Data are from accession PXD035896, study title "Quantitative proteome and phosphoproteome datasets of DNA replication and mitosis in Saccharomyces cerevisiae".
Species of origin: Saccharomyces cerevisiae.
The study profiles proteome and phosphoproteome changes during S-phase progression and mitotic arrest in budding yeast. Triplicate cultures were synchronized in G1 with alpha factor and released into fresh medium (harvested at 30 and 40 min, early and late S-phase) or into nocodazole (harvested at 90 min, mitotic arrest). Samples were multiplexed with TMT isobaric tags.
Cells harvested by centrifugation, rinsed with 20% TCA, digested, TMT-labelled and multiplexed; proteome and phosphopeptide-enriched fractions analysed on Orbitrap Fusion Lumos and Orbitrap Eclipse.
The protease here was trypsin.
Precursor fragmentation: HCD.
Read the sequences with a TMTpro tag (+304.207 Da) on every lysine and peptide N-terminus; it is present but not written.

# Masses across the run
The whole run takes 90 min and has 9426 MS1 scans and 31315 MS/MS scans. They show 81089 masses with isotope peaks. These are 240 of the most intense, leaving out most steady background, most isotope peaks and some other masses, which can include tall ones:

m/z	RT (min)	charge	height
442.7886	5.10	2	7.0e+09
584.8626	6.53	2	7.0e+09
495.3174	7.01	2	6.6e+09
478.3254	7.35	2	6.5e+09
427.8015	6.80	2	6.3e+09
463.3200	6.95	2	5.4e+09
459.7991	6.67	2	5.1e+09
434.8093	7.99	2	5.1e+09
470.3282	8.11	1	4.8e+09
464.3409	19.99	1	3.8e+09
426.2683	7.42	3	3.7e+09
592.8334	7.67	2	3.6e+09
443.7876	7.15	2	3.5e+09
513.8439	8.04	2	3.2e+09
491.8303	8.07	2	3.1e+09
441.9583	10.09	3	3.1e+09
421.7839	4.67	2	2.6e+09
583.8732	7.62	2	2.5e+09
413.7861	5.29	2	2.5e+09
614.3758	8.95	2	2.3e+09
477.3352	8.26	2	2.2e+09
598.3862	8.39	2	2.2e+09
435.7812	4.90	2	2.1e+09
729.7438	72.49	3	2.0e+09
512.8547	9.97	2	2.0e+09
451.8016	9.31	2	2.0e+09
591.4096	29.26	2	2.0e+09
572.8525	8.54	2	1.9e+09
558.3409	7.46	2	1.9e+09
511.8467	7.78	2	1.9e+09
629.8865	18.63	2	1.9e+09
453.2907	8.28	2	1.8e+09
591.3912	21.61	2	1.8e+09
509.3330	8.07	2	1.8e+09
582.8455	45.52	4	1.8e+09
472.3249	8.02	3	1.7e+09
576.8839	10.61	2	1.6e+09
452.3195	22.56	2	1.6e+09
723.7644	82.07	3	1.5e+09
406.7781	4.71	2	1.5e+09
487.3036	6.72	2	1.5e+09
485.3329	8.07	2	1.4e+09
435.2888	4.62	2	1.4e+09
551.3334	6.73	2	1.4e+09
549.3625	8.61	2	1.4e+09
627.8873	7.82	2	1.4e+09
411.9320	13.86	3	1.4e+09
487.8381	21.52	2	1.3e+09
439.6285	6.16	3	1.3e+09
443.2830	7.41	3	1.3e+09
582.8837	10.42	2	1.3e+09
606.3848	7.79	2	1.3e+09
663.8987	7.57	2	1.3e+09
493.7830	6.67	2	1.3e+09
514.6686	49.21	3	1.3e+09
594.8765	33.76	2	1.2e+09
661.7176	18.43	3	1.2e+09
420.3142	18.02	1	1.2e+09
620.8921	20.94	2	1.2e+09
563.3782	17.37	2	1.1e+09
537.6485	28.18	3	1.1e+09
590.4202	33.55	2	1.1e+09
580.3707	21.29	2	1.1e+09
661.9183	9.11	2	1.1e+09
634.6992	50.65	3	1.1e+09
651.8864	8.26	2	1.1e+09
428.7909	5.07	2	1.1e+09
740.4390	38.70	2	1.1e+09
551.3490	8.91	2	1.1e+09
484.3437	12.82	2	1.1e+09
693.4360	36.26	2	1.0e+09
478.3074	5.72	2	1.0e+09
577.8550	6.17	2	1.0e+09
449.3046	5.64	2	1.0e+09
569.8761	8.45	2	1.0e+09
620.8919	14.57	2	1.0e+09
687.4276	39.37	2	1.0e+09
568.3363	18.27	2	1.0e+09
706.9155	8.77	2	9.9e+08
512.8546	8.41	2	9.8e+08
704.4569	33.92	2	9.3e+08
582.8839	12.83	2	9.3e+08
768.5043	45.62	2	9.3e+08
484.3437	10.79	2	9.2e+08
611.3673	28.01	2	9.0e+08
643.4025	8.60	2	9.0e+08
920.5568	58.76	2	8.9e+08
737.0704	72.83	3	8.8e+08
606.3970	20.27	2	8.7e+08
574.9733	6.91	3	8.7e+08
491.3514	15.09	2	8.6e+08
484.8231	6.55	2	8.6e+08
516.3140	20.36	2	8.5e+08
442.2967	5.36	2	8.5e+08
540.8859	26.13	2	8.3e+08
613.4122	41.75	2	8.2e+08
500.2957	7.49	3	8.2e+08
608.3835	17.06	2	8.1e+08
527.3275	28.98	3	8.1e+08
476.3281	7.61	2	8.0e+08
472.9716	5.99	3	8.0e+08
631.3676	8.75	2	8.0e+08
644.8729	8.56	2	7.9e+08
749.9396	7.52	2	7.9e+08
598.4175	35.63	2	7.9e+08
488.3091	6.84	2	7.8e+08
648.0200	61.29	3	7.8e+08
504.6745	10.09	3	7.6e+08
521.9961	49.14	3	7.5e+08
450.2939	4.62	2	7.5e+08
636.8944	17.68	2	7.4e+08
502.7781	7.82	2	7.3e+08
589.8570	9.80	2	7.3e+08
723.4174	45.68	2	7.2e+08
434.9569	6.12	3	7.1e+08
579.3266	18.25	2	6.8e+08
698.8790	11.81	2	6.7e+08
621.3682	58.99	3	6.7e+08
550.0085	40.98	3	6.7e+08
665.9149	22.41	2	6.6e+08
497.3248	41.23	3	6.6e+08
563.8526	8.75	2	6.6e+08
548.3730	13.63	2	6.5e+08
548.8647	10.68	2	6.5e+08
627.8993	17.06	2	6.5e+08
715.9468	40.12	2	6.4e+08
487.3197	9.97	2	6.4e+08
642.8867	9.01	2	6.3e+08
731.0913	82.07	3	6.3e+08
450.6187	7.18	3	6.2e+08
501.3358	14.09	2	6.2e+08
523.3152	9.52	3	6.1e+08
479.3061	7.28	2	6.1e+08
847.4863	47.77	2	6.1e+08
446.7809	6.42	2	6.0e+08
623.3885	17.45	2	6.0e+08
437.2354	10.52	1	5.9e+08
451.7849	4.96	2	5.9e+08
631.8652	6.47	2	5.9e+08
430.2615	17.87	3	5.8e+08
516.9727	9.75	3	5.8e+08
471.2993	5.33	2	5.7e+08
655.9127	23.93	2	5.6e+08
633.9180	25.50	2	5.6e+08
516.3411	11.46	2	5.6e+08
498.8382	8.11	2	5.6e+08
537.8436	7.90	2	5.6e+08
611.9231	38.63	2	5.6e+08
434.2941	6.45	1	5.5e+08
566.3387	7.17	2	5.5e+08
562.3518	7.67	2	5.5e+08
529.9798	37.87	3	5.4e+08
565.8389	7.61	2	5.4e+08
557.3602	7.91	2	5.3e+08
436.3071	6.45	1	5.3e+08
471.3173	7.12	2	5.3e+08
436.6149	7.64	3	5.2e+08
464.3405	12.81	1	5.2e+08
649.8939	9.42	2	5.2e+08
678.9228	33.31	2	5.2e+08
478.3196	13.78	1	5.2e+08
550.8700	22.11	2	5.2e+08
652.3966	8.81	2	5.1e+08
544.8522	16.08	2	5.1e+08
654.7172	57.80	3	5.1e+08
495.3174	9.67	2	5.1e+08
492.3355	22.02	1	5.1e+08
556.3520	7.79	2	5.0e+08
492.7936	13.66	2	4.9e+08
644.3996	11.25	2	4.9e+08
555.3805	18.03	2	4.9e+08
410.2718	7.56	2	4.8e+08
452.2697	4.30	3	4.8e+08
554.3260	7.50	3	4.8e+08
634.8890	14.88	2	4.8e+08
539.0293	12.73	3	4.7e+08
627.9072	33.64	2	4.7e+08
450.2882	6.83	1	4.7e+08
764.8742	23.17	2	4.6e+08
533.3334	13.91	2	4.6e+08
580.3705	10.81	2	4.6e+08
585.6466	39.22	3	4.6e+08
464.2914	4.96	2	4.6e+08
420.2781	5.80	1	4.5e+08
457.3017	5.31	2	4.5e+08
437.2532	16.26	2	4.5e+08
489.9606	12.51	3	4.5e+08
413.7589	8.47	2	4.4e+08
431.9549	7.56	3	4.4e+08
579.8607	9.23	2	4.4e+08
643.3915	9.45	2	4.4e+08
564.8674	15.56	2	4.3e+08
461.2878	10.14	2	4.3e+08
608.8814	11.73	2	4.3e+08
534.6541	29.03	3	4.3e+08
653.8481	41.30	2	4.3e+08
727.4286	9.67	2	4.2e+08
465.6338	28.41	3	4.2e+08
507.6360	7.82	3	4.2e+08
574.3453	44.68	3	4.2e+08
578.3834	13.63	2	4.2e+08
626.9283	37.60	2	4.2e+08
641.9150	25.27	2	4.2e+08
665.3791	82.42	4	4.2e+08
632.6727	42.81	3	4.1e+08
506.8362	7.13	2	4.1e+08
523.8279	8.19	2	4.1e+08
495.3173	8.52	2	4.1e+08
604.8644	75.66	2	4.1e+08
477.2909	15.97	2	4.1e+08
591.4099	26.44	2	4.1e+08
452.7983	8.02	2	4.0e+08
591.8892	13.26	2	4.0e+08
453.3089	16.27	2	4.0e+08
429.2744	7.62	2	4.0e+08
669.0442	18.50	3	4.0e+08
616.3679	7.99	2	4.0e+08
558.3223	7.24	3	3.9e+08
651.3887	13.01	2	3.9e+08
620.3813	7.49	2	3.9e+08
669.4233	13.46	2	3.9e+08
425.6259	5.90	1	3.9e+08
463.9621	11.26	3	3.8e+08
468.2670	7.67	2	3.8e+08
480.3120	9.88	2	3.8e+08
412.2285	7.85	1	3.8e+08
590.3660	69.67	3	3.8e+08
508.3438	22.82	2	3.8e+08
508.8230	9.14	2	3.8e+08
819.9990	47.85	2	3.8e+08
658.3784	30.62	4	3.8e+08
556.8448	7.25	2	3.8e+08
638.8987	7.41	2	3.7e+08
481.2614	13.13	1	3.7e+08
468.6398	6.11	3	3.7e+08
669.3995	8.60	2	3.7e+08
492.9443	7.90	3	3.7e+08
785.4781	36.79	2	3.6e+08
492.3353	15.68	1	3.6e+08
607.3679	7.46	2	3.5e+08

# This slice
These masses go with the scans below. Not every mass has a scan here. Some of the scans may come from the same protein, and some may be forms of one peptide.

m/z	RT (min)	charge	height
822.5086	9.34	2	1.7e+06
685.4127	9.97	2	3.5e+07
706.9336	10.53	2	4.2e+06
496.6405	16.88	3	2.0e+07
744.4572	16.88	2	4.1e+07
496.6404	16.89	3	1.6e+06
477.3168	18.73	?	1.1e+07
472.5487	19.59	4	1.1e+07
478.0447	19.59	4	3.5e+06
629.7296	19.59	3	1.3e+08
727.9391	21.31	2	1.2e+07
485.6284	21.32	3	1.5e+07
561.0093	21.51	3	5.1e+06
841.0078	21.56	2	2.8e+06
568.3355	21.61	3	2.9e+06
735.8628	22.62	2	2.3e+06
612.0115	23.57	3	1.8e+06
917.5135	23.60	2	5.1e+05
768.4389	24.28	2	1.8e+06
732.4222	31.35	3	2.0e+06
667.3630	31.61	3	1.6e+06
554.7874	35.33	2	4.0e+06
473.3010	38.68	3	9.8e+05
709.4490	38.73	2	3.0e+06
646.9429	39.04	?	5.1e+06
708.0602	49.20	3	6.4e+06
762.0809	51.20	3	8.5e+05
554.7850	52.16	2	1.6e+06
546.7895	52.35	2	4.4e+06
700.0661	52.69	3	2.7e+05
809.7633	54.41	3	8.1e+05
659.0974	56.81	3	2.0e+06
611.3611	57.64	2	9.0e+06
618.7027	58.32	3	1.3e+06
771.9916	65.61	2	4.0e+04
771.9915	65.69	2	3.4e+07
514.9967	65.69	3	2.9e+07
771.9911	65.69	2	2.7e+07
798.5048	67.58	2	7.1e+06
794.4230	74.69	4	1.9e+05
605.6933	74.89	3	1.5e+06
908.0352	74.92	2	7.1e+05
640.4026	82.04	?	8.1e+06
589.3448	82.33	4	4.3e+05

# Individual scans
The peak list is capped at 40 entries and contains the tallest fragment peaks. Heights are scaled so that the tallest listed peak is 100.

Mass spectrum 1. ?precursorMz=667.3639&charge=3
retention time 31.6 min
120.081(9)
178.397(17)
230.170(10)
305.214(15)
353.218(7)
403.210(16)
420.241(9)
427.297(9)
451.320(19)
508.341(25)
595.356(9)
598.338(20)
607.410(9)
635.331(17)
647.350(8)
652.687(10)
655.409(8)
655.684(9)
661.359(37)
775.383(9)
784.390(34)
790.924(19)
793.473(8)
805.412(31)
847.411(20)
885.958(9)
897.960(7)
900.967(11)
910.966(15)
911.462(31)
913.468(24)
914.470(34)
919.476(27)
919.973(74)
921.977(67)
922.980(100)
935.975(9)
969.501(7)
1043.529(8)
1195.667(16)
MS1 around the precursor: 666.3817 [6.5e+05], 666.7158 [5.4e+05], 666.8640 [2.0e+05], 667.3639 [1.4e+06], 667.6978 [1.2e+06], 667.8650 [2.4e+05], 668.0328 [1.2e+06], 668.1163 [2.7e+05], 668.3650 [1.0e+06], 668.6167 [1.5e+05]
Peak labels: no assignments
Putative IDs: no confident match

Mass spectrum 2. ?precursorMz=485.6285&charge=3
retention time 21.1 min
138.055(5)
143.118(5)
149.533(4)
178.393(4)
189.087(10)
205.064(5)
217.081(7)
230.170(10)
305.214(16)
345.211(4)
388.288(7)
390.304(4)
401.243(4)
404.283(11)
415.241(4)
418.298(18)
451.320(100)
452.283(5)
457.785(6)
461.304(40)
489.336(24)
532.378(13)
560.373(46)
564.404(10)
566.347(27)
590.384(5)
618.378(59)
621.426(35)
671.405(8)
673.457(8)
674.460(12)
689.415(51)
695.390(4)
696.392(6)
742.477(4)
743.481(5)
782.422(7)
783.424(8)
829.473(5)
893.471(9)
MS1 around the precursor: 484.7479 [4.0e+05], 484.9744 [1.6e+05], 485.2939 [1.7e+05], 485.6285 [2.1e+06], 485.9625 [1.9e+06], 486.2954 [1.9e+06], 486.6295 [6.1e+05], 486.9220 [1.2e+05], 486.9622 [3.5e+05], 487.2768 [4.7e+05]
Peak labels: y1 = 451.320, b3 = 560.373, b2 = 461.304, y2 = 566.347, intact tag = 305.214, a3 = 532.378, b1 = 404.283, internal SE-CO = 189.087, b4 = 673.457, internal SE = 217.081, y4 = 782.422, y3 = 695.390, b5-H2O = 742.477
Putative IDs: {"VGVLSEDK": "99%"}
Protein: Small ribosomal subunit protein uS4B (RPS9B, P05755) (or a close relative)

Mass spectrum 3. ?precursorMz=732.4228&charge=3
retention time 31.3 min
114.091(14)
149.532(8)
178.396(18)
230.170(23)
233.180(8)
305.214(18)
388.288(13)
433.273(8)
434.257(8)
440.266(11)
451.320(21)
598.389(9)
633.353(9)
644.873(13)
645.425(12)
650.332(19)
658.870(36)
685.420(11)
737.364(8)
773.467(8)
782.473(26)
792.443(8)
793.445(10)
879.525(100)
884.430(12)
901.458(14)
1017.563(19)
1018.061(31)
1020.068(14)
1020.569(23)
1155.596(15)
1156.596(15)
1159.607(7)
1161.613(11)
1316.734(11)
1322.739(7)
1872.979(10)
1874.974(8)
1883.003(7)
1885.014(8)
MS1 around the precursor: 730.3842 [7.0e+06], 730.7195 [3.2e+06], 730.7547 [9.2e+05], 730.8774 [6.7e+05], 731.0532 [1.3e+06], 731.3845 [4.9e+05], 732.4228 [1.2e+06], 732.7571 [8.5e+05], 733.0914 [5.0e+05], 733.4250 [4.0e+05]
Peak labels: y5 = 879.525, b6 2+ = 658.870, y4 = 782.473, y1 = 451.320, b3 = 650.332, intact tag = 305.214, b5 = 884.430, y5 2+ = 440.266, b6 = 1316.734, y3 = 685.420, y2 = 598.389, y8 2+ = 773.467, b1 = 434.257, b4 = 737.364
Putative IDs: {"ETDSFKPPSFK": "99%"}
Protein: Fe-S cluster assembly protein DRE2 (DRE2, P36152)

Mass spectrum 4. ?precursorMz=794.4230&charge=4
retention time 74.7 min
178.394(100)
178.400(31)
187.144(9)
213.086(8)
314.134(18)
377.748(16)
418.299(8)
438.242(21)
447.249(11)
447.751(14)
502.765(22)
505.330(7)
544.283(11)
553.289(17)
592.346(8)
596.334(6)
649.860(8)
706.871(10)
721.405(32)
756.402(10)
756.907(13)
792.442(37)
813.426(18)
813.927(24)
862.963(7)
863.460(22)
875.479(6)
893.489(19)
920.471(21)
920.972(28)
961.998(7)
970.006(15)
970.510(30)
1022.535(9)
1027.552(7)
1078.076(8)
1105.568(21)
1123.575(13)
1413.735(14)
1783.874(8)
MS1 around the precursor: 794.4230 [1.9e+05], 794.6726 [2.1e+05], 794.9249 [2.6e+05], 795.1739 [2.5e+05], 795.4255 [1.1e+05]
Peak labels: b5 = 792.442, b4 = 721.405, y14 2+ isotope = 970.510, y13 2+ isotope = 920.972, y11 2+ isotope = 813.927, b8-H2O = 1105.568, y13 2+ = 920.471, b6 = 893.489, y11 2+ = 813.426, y3 2+ = 377.748, y14 2+ = 970.006, b8 = 1123.575, y10 2+ isotope = 756.907, y10 2+ = 756.402, y9 2+ = 706.871, b7 = 1022.535, b1 = 418.299, b2 = 505.330, y12 2+ = 862.963, b6-H2O = 875.479
Putative IDs: {"ISSEATETIVDVNVDDLEADFRK": "99%"}
Protein: Actin-regulating kinase PRK1 (PRK1, P40494)

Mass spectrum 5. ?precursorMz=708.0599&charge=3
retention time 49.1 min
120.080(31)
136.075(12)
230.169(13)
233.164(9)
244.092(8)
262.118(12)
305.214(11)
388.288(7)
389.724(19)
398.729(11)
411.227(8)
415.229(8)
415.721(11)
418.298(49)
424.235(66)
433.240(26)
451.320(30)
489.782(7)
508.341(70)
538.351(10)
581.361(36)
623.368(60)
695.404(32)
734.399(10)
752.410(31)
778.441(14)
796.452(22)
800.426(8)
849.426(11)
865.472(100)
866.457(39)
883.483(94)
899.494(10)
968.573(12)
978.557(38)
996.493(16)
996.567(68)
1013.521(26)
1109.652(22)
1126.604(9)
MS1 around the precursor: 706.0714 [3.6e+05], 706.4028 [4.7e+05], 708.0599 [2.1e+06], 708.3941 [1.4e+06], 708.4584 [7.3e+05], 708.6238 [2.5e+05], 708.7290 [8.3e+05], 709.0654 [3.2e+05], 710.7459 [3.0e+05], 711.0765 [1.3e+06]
Peak labels: b5-H2O = 865.472, b5 = 883.483, y2 = 508.341, b6 = 996.567, y3 = 623.368, b1 = 418.298, y5 = 866.457, b6-H2O = 978.557, b2 = 581.361, b3 = 695.404, imm F = 120.080, y4 = 752.410, y1 = 451.320, y6 = 1013.521, b7 = 1109.652, b4 = 796.452, y6-NH3 = 996.493, b4-H2O = 778.441, a6 = 968.573, internal FN = 262.118, imm Y = 136.075, y5-NH3 = 849.426, intact tag = 305.214, y4-H2O = 734.399, y7 = 1126.604, internal NE = 244.092
Putative IDs: {"IYNTSIIFNEDGK": "99%"}
Protein: Omega-amidase NIT3 (NIT3, P49954)

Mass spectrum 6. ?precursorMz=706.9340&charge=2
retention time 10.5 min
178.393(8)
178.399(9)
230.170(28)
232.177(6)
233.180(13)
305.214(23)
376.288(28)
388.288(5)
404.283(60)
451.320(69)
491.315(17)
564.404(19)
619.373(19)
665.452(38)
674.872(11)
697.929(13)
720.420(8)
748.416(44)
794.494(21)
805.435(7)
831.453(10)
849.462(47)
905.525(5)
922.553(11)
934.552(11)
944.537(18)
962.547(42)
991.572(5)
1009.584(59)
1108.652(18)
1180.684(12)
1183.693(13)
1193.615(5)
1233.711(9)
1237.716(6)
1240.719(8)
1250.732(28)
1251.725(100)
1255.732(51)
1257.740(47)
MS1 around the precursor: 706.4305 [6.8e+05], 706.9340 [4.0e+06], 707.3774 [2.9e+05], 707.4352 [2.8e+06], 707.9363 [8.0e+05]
Peak labels: y1 = 451.320, b1 = 404.283, y6 = 1009.584, b5 = 849.462, b4 = 748.416, b6 = 962.547, y3 = 665.452, a1 = 376.288, intact tag = 305.214, y4 = 794.494, y2 = 564.404, b3 = 619.373, b6-H2O = 944.537, b2 = 491.315, prec-H2O 2+ = 697.929, a6 = 934.552, y5 = 922.553, b5-H2O = 831.453, a4 = 720.420, y6-H2O = 991.572, y5-NH3 = 905.525
Putative IDs: {"VSQETIK": "99%"}
Protein: Glutaredoxin-1 (GRX1, P25373)

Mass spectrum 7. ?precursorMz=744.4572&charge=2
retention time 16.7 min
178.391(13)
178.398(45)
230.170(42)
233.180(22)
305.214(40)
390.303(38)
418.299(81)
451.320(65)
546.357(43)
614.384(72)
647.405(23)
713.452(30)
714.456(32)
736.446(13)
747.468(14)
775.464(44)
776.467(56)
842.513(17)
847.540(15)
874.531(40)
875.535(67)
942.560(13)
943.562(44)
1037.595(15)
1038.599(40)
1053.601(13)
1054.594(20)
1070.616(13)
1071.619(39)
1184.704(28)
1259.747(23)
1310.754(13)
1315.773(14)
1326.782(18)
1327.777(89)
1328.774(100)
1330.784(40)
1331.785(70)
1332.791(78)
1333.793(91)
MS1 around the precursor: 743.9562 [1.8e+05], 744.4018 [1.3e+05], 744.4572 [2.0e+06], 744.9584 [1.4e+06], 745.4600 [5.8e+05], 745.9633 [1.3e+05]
Peak labels: b1 = 418.299, y2 = 614.384, y1 = 451.320, b4 = 775.464, b2 = 546.357, intact tag = 305.214, b5 = 874.531, a1 = 390.303, y3 = 713.452, b3 = 647.405, b6 = 1037.595, a4 = 747.468, y5 = 942.560, y6 = 1070.616
Putative IDs: {"LQTQVYK": "99%"}
Protein: Small ribosomal subunit protein uS4B (RPS9B, P05755) (or a close relative)

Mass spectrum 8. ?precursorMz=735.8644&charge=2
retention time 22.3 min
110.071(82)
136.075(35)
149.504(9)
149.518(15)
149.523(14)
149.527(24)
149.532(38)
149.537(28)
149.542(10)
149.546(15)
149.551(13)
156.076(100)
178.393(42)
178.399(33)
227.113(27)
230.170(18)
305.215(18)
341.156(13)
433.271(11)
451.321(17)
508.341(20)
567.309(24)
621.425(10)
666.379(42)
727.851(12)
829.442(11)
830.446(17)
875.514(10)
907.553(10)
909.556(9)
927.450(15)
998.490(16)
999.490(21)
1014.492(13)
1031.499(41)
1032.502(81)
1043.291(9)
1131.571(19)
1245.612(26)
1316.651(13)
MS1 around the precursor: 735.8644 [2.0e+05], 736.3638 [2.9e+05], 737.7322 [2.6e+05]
Peak labels: y1 = 156.076, imm H = 110.071, b3 = 666.379, b6 = 1031.499, imm Y = 136.075, y2 = 227.113, b2 = 567.309, intact tag = 305.215, y3 = 341.156, b4 = 829.442
Putative IDs: {"FDVYSDVNAH": "99%"}
Protein: Omega-amidase NIT3 (NIT3, P49954)

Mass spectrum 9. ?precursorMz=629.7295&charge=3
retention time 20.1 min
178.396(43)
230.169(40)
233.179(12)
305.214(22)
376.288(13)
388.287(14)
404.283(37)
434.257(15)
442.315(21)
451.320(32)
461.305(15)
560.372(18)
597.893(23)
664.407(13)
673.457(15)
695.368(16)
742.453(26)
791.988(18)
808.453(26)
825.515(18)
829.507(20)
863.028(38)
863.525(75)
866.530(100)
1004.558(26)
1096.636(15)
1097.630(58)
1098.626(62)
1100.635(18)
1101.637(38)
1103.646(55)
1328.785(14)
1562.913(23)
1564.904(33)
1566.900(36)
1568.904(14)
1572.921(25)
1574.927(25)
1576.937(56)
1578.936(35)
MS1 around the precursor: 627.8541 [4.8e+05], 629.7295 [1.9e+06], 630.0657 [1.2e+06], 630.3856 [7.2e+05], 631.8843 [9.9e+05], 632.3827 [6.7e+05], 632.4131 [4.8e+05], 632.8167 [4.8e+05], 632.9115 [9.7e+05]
Compared with scan 2, the neutral mass is about 432.30 Da heavier. The peaks in common include scan 2's b1, b2, b3, b4 and y1.
Peak labels: b1 = 404.283, y1 = 451.320, y8 2+ = 742.453, b7 = 1004.558, intact tag = 305.214, y2 2+ = 442.315, b3 = 560.372, b4 = 673.457, b2 = 461.305, a1 = 376.288, y6 2+ = 664.407
Putative IDs: {"VGVLSEDKK": "99%"}
Protein: Small ribosomal subunit protein uS4B (RPS9B, P05755) (or a close relative)

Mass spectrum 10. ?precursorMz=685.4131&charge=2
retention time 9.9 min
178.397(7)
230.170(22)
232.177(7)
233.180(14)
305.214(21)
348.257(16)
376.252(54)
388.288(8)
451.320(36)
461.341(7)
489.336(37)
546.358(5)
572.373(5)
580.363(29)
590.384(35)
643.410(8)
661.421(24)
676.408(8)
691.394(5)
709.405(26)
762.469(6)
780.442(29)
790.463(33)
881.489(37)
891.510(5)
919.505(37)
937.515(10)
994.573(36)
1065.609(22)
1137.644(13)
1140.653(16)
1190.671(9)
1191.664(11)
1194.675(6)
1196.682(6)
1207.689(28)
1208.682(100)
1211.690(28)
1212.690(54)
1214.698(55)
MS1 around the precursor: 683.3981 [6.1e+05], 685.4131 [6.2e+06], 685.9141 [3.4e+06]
Peak labels: b1 = 376.252, y5 = 881.489, b2 = 489.336, b6 = 919.505, y1 = 451.320, y6 = 994.573, b3 = 590.384, b5 = 790.463, y2 = 580.363, y4 = 780.442, y3 = 709.405, b4 = 661.421, intact tag = 305.214, a1 = 348.257, prec-H2O 2+ = 676.408, b4-H2O = 643.410, a2 = 461.341, a5 = 762.469, y3-H2O = 691.394, b3-H2O = 572.373, a6 = 891.510
Putative IDs: {"ALTAEEK": "99%"}
Protein: Non-histone chromosomal protein 6B (NHP6B, P11633)

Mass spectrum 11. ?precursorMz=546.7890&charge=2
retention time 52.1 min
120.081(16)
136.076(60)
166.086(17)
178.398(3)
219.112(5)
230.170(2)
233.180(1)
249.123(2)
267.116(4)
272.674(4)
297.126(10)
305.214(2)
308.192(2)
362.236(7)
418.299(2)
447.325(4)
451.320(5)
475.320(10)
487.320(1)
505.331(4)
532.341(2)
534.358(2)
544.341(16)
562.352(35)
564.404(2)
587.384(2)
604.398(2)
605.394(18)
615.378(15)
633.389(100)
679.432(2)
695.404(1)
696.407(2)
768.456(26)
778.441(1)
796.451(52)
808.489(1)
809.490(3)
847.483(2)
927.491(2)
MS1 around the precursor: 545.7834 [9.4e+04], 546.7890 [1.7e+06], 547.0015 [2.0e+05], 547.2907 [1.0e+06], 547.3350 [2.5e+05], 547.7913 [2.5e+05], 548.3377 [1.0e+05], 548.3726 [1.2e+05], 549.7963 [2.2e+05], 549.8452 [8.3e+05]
Peak labels: b4 = 633.389, imm Y = 136.076, b5 = 796.451, b3 = 562.352, a5 = 768.456, a4 = 605.394, y1 = 166.086, imm F = 120.081, b3-H2O = 544.341, b4-H2O = 615.378, b2 = 475.320, y2 = 297.126, b1 = 362.236, a2 = 447.325, a3 = 534.358, b6 = 927.491, intact tag = 305.214, b5-H2O = 778.441
Putative IDs: {"GLSAYMF": "99%"}
Protein: Non-histone chromosomal protein 6B (NHP6B, P11633)

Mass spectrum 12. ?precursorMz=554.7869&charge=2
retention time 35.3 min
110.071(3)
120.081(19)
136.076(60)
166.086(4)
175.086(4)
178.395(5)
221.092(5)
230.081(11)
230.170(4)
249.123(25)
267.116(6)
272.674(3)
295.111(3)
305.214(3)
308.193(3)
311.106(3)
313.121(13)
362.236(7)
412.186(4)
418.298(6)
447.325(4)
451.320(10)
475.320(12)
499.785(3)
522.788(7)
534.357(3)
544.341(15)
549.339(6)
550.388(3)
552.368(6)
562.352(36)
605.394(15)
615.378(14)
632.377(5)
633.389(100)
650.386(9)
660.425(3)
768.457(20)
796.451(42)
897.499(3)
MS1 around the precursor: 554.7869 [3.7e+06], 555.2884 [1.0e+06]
Against scan 11, this peptide measures about 16.00 Da heavier. Recurring here: that scan's b1, b2, b3, b4, b5 and y1. Moved by the same mass: scan 11's y2 to 313.121.
Peak labels: b4 = 633.389, imm Y = 136.076, b5 = 796.451, b3 = 562.352, y2-CH4SO = 249.123, a5 = 768.457, imm F = 120.081, b3-H2O = 544.341, a4 = 605.394, b4-H2O = 615.378, y2 = 313.121, b2 = 475.320, prec-CH4SO 2+ = 522.788, b1 = 362.236, y3-CH4SO = 412.186, y1 = 166.086, a2 = 447.325, internal YM(ox) = 311.106, y2-H2O = 295.111, a3 = 534.357, intact tag = 305.214
Putative IDs: {"GLSAYM(ox)F": "99%"}
Protein: Non-histone chromosomal protein 6B (NHP6B, P11633)

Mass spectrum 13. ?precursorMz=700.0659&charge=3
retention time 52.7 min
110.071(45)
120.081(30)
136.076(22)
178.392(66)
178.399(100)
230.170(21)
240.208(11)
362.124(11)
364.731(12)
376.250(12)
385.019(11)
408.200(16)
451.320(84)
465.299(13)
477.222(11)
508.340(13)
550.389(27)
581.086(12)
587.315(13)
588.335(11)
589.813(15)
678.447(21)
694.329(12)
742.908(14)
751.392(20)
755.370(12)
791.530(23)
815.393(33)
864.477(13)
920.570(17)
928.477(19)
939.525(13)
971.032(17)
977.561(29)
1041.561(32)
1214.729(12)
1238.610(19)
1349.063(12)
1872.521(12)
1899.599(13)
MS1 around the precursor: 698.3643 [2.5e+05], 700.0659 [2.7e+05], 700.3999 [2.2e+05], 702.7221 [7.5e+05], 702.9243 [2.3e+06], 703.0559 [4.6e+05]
Peak labels: y1 = 451.320, imm H = 110.071, b4 = 815.393, b6 = 1041.561, b6-CH4SO = 977.561, y2 = 550.389, y4 = 791.530, imm Y = 136.076, y3 = 678.447, b4-CH4SO = 751.392, b5 = 928.477, y5 = 920.570, b7 2+ = 589.813, b5-CH4SO = 864.477, b3-CH4SO = 588.335
Putative IDs: {"M(ox)AEYILHELQVK": "98%"}
Protein: Cystathionine gamma-synthase (STR2, P47164)

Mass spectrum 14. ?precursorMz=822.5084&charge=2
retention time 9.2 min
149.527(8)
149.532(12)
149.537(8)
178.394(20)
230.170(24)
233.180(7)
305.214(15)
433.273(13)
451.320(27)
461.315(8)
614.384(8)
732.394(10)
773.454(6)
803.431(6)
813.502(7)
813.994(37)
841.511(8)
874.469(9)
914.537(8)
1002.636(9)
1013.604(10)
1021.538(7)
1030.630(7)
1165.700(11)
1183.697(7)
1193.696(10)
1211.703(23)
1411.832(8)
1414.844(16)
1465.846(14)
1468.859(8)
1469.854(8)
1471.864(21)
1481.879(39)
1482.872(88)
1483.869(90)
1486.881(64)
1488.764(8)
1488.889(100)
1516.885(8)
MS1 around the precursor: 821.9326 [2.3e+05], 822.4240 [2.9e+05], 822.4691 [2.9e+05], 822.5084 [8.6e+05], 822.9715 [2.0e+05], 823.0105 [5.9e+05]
Against scan 7, the neutral mass is about 156.10 Da heavier. Shared peaks include that scan's y1 and y2. Moved by the same mass: scan 7's b5 to 1030.630 (b6 here), b6 to 1193.696 (b7 here).
Peak labels: prec-NH3 2+ = 813.994, y1 = 451.320, intact tag = 305.214, a7 = 1165.700, b7 = 1193.696, b6-NH3 = 1013.604, a6 = 1002.636, y4 = 841.511, b1 = 461.315, y2 = 614.384, b5-NH3 = 914.537, y7 = 1183.697, prec-H2O 2+ = 813.502, b6 = 1030.630
Putative IDs: {"RLQTQVYK": "95%"}
Protein: Small ribosomal subunit protein uS4B (RPS9B, P05755) (or a close relative)

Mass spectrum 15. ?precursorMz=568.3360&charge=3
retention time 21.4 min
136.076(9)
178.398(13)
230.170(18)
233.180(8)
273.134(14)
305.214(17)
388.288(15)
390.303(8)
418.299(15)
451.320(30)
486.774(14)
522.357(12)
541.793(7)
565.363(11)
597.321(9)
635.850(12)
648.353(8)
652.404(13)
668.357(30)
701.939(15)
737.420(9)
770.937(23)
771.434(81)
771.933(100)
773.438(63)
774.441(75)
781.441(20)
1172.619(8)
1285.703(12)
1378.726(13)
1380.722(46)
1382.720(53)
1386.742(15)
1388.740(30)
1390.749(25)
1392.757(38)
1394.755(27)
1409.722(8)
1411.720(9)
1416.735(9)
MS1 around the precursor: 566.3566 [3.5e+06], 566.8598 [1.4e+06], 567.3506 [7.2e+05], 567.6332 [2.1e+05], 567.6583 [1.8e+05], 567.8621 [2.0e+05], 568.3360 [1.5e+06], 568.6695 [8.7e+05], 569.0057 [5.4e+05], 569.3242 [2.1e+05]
Peak labels: y1 = 451.320, intact tag = 305.214, b1 = 418.299, y2 = 522.357, y9 = 1285.703, y8 = 1172.619, a1 = 390.303
Putative IDs: {"IIAENTNVAK and a sodium ion in place of a proton (+21.982 Da), position not fixed by the fragments": "40%"}
Protein: Polyamine N-acetyltransferase 1 (PAA1, Q12447), if the peptide is right

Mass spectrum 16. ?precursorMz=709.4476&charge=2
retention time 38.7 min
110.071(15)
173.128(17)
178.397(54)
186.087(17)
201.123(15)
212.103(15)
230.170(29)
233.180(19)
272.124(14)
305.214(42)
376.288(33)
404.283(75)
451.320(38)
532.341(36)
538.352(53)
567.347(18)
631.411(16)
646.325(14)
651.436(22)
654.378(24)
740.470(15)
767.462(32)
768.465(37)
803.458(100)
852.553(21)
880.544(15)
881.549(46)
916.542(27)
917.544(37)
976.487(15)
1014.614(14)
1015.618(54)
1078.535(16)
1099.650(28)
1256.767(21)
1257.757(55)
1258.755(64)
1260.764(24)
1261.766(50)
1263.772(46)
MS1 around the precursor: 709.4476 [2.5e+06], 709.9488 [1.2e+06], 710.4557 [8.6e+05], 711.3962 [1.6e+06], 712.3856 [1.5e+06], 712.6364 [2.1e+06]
Peak labels: b1 = 404.283, y2 = 538.352, intact tag = 305.214, y1 = 451.320, a1 = 376.288, b4 = 767.462, b3 = 654.378, y3 = 651.436, a5 = 852.553, b2 = 567.347, b5 = 880.544, y6 = 1014.614
Putative IDs: {"VYSLISK": "95%"}
Protein: Transcriptional repressor OPI1 (OPI1, P21957)

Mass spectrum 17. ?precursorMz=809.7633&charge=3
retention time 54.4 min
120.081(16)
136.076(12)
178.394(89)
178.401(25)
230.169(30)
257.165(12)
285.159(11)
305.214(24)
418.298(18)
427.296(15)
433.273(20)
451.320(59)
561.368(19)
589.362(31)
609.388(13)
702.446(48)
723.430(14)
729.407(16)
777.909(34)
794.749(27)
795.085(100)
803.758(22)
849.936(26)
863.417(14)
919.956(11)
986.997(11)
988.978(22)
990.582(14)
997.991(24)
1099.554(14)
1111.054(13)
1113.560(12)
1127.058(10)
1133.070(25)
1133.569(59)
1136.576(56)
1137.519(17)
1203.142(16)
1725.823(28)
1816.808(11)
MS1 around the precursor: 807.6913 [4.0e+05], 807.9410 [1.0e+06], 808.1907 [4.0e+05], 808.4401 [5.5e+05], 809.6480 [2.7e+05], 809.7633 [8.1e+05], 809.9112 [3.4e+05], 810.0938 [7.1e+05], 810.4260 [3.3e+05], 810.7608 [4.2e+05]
Peak labels: y1 = 451.320, b4 = 702.446, b3 = 589.362, y12 = 1725.823, intact tag = 305.214, prec-H2O 3+ = 803.758, b1 = 433.273, a3 = 561.368, y3 = 729.407, imm F = 120.081, y12 2+ = 863.417, imm Y = 136.076, y13 2+ = 919.956
Putative IDs: {"QGVLPLTFANESDYDK with a sodium ion in place of a proton (+21.982 Da) (unlocalised)": "40%"}
Protein: Homocitrate dehydratase, mitochondrial (ACO2, P39533), if the peptide is right

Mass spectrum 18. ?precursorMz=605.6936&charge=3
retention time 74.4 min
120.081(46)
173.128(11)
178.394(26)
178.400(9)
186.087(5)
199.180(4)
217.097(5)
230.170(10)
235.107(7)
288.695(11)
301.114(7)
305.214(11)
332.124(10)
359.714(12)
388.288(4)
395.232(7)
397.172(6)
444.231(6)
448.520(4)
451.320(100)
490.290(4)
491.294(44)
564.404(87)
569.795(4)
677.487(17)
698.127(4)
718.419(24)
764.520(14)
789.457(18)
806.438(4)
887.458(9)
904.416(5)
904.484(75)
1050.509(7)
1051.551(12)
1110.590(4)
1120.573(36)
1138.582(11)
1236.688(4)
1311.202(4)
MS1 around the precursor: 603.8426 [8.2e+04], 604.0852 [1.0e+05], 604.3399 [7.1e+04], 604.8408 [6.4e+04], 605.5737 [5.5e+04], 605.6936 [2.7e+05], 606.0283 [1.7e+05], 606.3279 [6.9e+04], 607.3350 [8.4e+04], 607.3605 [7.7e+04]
Peak labels: y1 = 451.320, y2 = 564.404, b5 = 904.484, imm F = 120.081, b1 = 491.294, b7-H2O = 1120.573, b3 = 718.419, b4 = 789.457, y3 = 677.487, y4 = 764.520, b6 = 1051.551, intact tag = 305.214, b7 = 1138.582, b5-NH3 = 887.458, internal FS = 235.107, internal NAD = 301.114, internal FS-H2O = 217.097, internal NA = 186.087, a7 = 1110.590
Putative IDs: {"WINADFSLLK": "99%"}
Protein: Arginine--tRNA ligase, cytoplasmic (YDR341C, Q05506)

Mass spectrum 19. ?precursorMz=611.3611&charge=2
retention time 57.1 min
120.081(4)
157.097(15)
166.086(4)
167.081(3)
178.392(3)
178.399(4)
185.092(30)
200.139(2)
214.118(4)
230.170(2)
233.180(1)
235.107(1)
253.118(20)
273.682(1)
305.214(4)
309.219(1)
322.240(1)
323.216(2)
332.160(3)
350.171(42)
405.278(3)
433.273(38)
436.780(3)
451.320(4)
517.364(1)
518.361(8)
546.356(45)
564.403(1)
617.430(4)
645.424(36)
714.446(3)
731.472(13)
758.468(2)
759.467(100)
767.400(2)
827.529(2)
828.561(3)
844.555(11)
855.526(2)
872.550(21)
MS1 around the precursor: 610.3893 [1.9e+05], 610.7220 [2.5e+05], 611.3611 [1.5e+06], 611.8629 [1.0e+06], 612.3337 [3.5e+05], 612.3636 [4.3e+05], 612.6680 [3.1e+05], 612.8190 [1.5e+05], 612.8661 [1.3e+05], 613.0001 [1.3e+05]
Peak labels: b4 = 759.467, b2 = 546.356, y3 = 350.171, b1 = 433.273, b3 = 645.424, internal PS = 185.092, b5 = 872.550, y2 = 253.118, internal PS-CO = 157.097, a4 = 731.472, a5 = 844.555, a2 = 518.361, y1 = 166.086, internal VN = 214.118, a3 = 617.430, intact tag = 305.214, imm F = 120.081, y3-H2O = 332.160, a1 = 405.278, internal PS-H2O = 167.081, b5-NH3 = 855.526, y2-H2O = 235.107
Putative IDs: {"QIVNIPSF": "99%"}
Protein: Small ribosomal subunit protein uS4B (RPS9B, P05755) (or a close relative)

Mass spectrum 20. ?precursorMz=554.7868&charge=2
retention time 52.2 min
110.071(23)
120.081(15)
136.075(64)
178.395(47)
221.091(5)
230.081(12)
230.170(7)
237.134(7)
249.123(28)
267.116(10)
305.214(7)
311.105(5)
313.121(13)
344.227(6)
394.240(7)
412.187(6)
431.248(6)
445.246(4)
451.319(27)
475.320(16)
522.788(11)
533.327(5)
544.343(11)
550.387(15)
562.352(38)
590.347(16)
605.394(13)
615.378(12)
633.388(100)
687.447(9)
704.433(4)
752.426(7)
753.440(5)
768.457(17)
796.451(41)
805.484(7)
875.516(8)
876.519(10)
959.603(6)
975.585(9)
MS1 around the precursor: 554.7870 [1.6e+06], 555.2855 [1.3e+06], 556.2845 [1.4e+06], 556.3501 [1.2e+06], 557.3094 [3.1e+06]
Same precursor as scan 12, but 17 min later. Shared peaks include that scan's b2, b3, b4, b5 and y2.
Peak labels: b4 = 633.388, imm Y = 136.075, b5 = 796.451, b3 = 562.352, y2-CH4SO = 249.123, a5 = 768.457, b2 = 475.320, imm F = 120.081, y2 = 313.121, a4 = 605.394, b4-H2O = 615.378, b3-H2O = 544.343, prec-CH4SO 2+ = 522.788, intact tag = 305.214, y3-CH4SO = 412.187, internal YM(ox) = 311.105
Putative IDs: {"GLSAYM(ox)F": "95%"}
Protein: Non-histone chromosomal protein 6B (NHP6B, P11633)

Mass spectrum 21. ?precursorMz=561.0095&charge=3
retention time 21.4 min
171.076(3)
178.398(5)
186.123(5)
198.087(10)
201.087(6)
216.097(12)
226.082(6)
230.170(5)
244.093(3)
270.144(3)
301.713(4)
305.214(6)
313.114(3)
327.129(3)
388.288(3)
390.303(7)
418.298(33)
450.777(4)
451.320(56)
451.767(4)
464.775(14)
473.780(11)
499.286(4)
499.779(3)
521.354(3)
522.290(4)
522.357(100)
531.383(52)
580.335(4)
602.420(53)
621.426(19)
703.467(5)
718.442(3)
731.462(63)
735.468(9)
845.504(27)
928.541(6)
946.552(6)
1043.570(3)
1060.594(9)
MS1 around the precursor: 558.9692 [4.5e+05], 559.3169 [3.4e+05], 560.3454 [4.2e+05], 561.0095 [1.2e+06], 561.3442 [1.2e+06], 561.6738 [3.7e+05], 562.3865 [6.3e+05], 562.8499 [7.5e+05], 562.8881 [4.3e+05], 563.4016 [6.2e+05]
Peak labels: y2 = 522.357, b4 = 731.462, y1 = 451.320, b3 = 602.420, b2 = 531.383, b1 = 418.298, b5 = 845.504, y3 = 621.426, internal NT = 216.097, internal NT-H2O = 198.087, y4 = 735.468, b7 = 1060.594, a1 = 390.303, b6-H2O = 928.541, b6 = 946.552, internal EN-H2O = 226.082, intact tag = 305.214, internal AE = 201.087, a4 = 703.467, y4-NH3 = 718.442, internal EN = 244.093, b7-NH3 = 1043.570
Putative IDs: {"IIAENTNVAK": "99%"}
Protein: Polyamine N-acetyltransferase 1 (PAA1, Q12447)

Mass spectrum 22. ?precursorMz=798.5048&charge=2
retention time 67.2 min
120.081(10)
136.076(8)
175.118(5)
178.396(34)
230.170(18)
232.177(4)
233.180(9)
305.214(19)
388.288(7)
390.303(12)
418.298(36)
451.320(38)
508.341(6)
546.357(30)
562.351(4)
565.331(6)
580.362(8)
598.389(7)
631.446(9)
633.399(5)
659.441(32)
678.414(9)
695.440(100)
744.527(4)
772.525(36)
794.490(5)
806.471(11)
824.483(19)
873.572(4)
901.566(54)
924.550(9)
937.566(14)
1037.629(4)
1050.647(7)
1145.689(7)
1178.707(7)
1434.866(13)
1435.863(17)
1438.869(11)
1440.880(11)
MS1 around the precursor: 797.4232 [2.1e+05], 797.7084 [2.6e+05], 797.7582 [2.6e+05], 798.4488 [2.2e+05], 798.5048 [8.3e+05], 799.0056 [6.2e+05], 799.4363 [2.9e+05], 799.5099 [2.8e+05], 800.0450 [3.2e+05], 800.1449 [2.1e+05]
Peak labels: y3 = 695.440, b5 = 901.566, y1 = 451.320, b1 = 418.298, b4 = 772.525, b3 = 659.441, b2 = 546.357, intact tag = 305.214, y4 = 824.483, y5 = 937.566, a1 = 390.303, y4-H2O = 806.471, imm F = 120.081, a3 = 631.446, y3-NH3 = 678.414, y2 = 598.389, y6 = 1050.647, y7 = 1178.707, b7 = 1145.689, a5 = 873.572, a4 = 744.527
Putative IDs: {"LQLLEPFK": "99%"}
Protein: Homocitrate dehydratase, mitochondrial (ACO2, P39533)

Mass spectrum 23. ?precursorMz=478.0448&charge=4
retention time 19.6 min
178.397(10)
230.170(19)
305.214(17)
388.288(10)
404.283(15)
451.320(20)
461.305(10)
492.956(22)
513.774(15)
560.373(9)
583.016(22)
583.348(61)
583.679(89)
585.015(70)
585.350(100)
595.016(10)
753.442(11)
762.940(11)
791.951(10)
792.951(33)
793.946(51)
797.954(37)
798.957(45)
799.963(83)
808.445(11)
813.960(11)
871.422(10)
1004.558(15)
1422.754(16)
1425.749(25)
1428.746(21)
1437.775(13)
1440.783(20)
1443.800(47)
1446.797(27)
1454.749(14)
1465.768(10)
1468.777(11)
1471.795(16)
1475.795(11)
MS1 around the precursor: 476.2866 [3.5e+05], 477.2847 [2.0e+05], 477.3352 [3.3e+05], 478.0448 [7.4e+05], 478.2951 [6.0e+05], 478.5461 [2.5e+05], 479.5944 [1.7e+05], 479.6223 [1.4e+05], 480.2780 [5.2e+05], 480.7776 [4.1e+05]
Peak labels: y1 = 451.320, intact tag = 305.214, b1 = 404.283, y8 2+ = 753.442, b2 = 461.305, b3 = 560.373
Putative IDs: {"VGVLSEDKK plus a sodium ion in place of a proton (+21.982 Da), site not determined": "40%"}
Protein: Small ribosomal subunit protein uS4B (RPS9B, P05755) (or a close relative), if the peptide is right

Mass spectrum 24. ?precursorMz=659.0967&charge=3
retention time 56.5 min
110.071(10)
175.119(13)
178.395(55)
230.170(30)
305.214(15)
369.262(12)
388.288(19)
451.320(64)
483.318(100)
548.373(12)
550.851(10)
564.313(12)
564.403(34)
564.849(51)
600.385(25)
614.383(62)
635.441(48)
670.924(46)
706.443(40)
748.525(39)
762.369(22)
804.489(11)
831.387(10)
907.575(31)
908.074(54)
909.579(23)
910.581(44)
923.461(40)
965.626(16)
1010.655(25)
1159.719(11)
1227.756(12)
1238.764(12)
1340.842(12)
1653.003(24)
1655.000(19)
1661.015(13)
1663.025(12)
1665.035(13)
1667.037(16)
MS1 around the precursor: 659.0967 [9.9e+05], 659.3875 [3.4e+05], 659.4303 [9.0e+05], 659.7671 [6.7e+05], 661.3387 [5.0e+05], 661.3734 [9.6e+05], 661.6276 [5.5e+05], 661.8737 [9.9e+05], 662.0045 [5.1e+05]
Peak labels: b3 2+ = 483.318, y1 = 451.320, b5 2+ = 614.383, b4 2+ = 564.849, y3 = 635.441, b6 2+ = 670.924, b7 2+ = 706.443, y4 = 748.525, y2 = 564.403, y6 = 1010.655, b3 = 965.626, intact tag = 305.214, b1 2+ = 369.262, b6 = 1340.842, b5 = 1227.756, y8 = 1238.764
Putative IDs: {"KLDYVLALK": "99%"}
Protein: Small ribosomal subunit protein uS4B (RPS9B, P05755) (or a close relative)

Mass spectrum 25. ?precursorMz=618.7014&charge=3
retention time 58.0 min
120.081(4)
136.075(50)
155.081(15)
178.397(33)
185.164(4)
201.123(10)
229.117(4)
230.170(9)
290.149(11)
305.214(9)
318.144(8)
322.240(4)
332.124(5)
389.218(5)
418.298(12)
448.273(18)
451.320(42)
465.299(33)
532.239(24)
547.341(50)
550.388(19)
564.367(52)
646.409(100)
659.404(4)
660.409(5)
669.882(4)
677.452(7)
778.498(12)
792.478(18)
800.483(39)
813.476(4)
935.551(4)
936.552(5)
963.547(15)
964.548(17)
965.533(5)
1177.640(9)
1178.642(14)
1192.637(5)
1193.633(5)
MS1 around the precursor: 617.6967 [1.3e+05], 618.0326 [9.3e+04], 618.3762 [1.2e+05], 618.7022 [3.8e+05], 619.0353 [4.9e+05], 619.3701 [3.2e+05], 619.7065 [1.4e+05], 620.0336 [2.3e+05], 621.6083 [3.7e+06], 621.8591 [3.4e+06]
Peak labels: no assignments
Putative IDs: unidentified

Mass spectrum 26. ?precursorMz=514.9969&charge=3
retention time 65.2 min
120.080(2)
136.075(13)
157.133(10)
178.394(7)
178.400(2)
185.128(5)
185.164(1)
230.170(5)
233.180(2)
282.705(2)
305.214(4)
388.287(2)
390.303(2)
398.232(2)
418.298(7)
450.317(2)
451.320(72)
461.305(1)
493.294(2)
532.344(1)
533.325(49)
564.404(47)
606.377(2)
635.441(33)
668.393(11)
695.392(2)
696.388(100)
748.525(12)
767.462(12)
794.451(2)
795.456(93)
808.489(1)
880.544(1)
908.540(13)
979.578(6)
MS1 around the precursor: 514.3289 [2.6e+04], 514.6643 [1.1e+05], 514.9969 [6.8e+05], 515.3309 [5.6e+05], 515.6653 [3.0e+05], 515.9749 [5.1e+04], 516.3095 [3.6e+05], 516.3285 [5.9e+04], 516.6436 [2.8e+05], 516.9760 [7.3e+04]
Compared with scan 24, this peptide measures about 432.30 Da lighter. The peaks in common include scan 24's y1, y2, y3 and y4. Moved by the same mass: that scan's b3 to 533.325 (b2 here), b5 to 795.456 (b4 here), b6 to 908.540 (b5 here).
Peak labels: b3 = 696.388, b4 = 795.456, y1 = 451.320, b2 = 533.325, y2 = 564.404, y3 = 635.441, b5 = 908.540, imm Y = 136.075, a4 = 767.462, y4 = 748.525, a3 = 668.393, internal LA-CO = 157.133, b1 = 418.298, b6 = 979.578, internal LA = 185.128, intact tag = 305.214, y2 2+ = 282.705, a1 = 390.303, a5 = 880.544
Putative IDs: {"LDYVLALK": "99%"}
Protein: Small ribosomal subunit protein uS4B (RPS9B, P05755) (or a close relative)

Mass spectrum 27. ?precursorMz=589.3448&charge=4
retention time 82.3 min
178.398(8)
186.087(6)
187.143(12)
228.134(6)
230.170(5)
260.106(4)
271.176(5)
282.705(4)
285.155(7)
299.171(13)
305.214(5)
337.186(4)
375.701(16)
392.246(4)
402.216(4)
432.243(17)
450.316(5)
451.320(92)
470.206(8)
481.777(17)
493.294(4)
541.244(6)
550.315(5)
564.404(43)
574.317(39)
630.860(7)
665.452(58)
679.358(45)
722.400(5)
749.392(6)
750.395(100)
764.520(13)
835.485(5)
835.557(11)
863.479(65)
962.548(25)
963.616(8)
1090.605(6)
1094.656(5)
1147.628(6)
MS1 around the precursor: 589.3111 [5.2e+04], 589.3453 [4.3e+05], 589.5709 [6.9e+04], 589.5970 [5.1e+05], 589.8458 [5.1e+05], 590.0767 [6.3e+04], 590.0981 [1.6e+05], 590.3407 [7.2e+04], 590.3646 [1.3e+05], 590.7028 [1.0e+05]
Peak labels: no assignments
Putative IDs: unidentified

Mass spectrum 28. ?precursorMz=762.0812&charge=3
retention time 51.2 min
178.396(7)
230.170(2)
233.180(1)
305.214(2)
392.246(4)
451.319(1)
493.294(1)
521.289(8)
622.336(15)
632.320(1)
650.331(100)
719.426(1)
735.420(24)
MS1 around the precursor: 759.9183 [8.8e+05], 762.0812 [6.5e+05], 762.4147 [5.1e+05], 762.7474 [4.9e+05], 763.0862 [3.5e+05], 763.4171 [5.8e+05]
Peak labels: no assignments
Putative IDs: unknown

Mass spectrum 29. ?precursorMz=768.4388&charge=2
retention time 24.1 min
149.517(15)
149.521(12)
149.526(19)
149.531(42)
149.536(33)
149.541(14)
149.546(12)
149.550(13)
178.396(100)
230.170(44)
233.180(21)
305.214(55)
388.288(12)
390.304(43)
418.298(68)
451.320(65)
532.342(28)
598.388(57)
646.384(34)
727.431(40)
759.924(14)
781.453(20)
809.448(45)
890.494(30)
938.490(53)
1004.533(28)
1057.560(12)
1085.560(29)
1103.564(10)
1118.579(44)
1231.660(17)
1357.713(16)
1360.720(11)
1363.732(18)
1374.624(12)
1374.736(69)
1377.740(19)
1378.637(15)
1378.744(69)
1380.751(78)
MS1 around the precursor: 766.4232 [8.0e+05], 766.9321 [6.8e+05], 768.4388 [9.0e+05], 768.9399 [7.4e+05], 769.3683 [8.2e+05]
Peak labels: b1 = 418.298, y1 = 451.320, y2 = 598.388, intact tag = 305.214, b5 = 938.490, b4 = 809.448, y6 = 1118.579, a1 = 390.304, y3 = 727.431, b3 = 646.384, y4 = 890.494, b6 = 1085.560, y5 = 1004.533, b2 = 532.342, a4 = 781.453, prec-NH3 2+ = 759.924, a6 = 1057.560
Putative IDs: {"INNYEFK": "99%"}
Protein: Arginine--tRNA ligase, cytoplasmic (YDR341C, Q05506)

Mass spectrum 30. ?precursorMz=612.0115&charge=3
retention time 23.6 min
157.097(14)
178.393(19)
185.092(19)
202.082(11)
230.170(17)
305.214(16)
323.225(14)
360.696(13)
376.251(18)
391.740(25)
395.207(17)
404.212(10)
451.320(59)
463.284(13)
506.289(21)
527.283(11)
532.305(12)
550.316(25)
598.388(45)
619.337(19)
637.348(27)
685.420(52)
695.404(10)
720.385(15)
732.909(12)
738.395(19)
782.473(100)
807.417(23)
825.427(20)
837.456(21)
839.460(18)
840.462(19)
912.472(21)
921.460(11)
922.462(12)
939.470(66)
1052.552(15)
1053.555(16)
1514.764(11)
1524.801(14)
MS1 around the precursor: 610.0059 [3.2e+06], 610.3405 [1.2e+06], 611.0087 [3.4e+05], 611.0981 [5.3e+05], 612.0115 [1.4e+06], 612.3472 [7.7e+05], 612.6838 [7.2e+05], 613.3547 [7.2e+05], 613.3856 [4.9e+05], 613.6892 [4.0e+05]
Peak labels: y4 = 782.473, b7 = 939.470, y1 = 451.320, y3 = 685.420, y2 = 598.388, b4 = 637.348, b3 = 550.316, y4 2+ = 391.740, b6-H2O = 807.417, b6 = 825.427, b4-H2O = 619.337, b5 = 738.395, internal PS = 185.092, b1 = 376.251, intact tag = 305.214, b8 isotope = 1053.555, b5-H2O = 720.385, b8 = 1052.552, internal PS-CO = 157.097, b2 = 463.284, b7-H2O isotope = 922.462, b3-H2O = 532.305, b7-H2O = 921.460, internal SN = 202.082
Putative IDs: {"ASSSTSNLPSFK": "99%"}
Protein: Fe-S cluster assembly protein DRE2 (DRE2, P36152)

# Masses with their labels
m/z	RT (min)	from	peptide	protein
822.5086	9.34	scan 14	RLQTQVYK	RPS9B (or a close relative)
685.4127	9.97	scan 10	ALTAEEK	NHP6B
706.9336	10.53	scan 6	VSQETIK	GRX1
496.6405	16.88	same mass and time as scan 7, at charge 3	LQTQVYK	RPS9B (or a close relative)
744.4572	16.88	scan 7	LQTQVYK	RPS9B (or a close relative)
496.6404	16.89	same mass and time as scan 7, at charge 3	LQTQVYK	RPS9B (or a close relative)
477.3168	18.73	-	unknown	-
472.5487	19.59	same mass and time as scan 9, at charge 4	VGVLSEDKK	RPS9B (or a close relative)
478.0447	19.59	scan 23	VGVLSEDKK + a sodium ion in place of a proton (+21.982 Da) (site open) (only a guess)	RPS9B (or a close relative), if the peptide is right
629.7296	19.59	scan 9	VGVLSEDKK	RPS9B (or a close relative)
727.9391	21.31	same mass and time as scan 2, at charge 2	VGVLSEDK	RPS9B (or a close relative)
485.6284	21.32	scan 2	VGVLSEDK	RPS9B (or a close relative)
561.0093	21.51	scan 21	IIAENTNVAK	PAA1
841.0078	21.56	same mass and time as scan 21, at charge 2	IIAENTNVAK	PAA1
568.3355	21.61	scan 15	IIAENTNVAK, carrying a sodium ion in place of a proton (+21.982 Da) at an undetermined site (only a guess)	PAA1, if the peptide is right
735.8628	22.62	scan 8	FDVYSDVNAH	NIT3
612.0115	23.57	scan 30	ASSSTSNLPSFK	DRE2
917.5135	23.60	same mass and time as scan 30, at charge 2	ASSSTSNLPSFK	DRE2
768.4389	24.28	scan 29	INNYEFK	YDR341C
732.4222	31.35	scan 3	ETDSFKPPSFK	DRE2
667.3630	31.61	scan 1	unknown	-
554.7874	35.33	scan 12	GLSAYM(ox)F	NHP6B
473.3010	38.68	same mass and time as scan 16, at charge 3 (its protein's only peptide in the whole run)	VYSLISK	OPI1 (rests on one peptide)
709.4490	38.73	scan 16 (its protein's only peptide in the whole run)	VYSLISK	OPI1 (rests on one peptide)
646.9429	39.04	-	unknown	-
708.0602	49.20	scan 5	IYNTSIIFNEDGK	NIT3
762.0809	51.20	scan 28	unknown	-
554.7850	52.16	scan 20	GLSAYM(ox)F	NHP6B
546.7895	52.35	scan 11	GLSAYMF	NHP6B
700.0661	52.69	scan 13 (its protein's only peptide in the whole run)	M(ox)AEYILHELQVK	STR2 (rests on one peptide)
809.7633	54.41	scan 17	QGVLPLTFANESDYDK with a sodium ion in place of a proton (+21.982 Da); the site is not settled (only a guess)	ACO2, if the peptide is right
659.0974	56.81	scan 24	KLDYVLALK	RPS9B (or a close relative)
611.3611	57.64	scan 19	QIVNIPSF	RPS9B (or a close relative)
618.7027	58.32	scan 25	unknown	-
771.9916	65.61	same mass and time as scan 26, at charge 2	LDYVLALK	RPS9B (or a close relative)
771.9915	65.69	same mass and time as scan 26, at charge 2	LDYVLALK	RPS9B (or a close relative)
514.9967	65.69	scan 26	LDYVLALK	RPS9B (or a close relative)
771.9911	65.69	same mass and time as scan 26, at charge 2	LDYVLALK	RPS9B (or a close relative)
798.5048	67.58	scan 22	LQLLEPFK	ACO2
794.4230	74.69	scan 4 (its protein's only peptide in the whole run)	ISSEATETIVDVNVDDLEADFRK	PRK1 (rests on one peptide)
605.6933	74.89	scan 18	WINADFSLLK	YDR341C
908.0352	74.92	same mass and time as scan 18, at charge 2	WINADFSLLK	YDR341C
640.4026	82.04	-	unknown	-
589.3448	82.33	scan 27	unknown	-

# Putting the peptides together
- Scans 2, 7, 9, 14, 19, 24 and 26: 7 peptides of Small ribosomal subunit protein uS4B (RPS9B, P05755). These scans cover residues 83-100, 108-115 and 139-146 of its 195 residues. Each could also come from a close relative. Scan 23 may belong here too.
- Scans 3 and 30: 2 peptides of Fe-S cluster assembly protein DRE2 (DRE2, P36152). These scans cover residues 155-166 and 178-188 of its 348 residues.
- Scans 5 and 8: 2 peptides of Omega-amidase NIT3 (NIT3, P49954). These scans cover residues 109-121 and 282-291 of its 291 residues.
- Scans 10, 11, 12 and 20: 2 peptides of Non-histone chromosomal protein 6B (NHP6B, P11633). These scans cover residues 30-36 and 67-73 of its 99 residues.
- Scans 18 and 29: 2 peptides of Arginine--tRNA ligase, cytoplasmic (YDR341C, Q05506). These scans cover residues 468-474 and 511-520 of its 607 residues.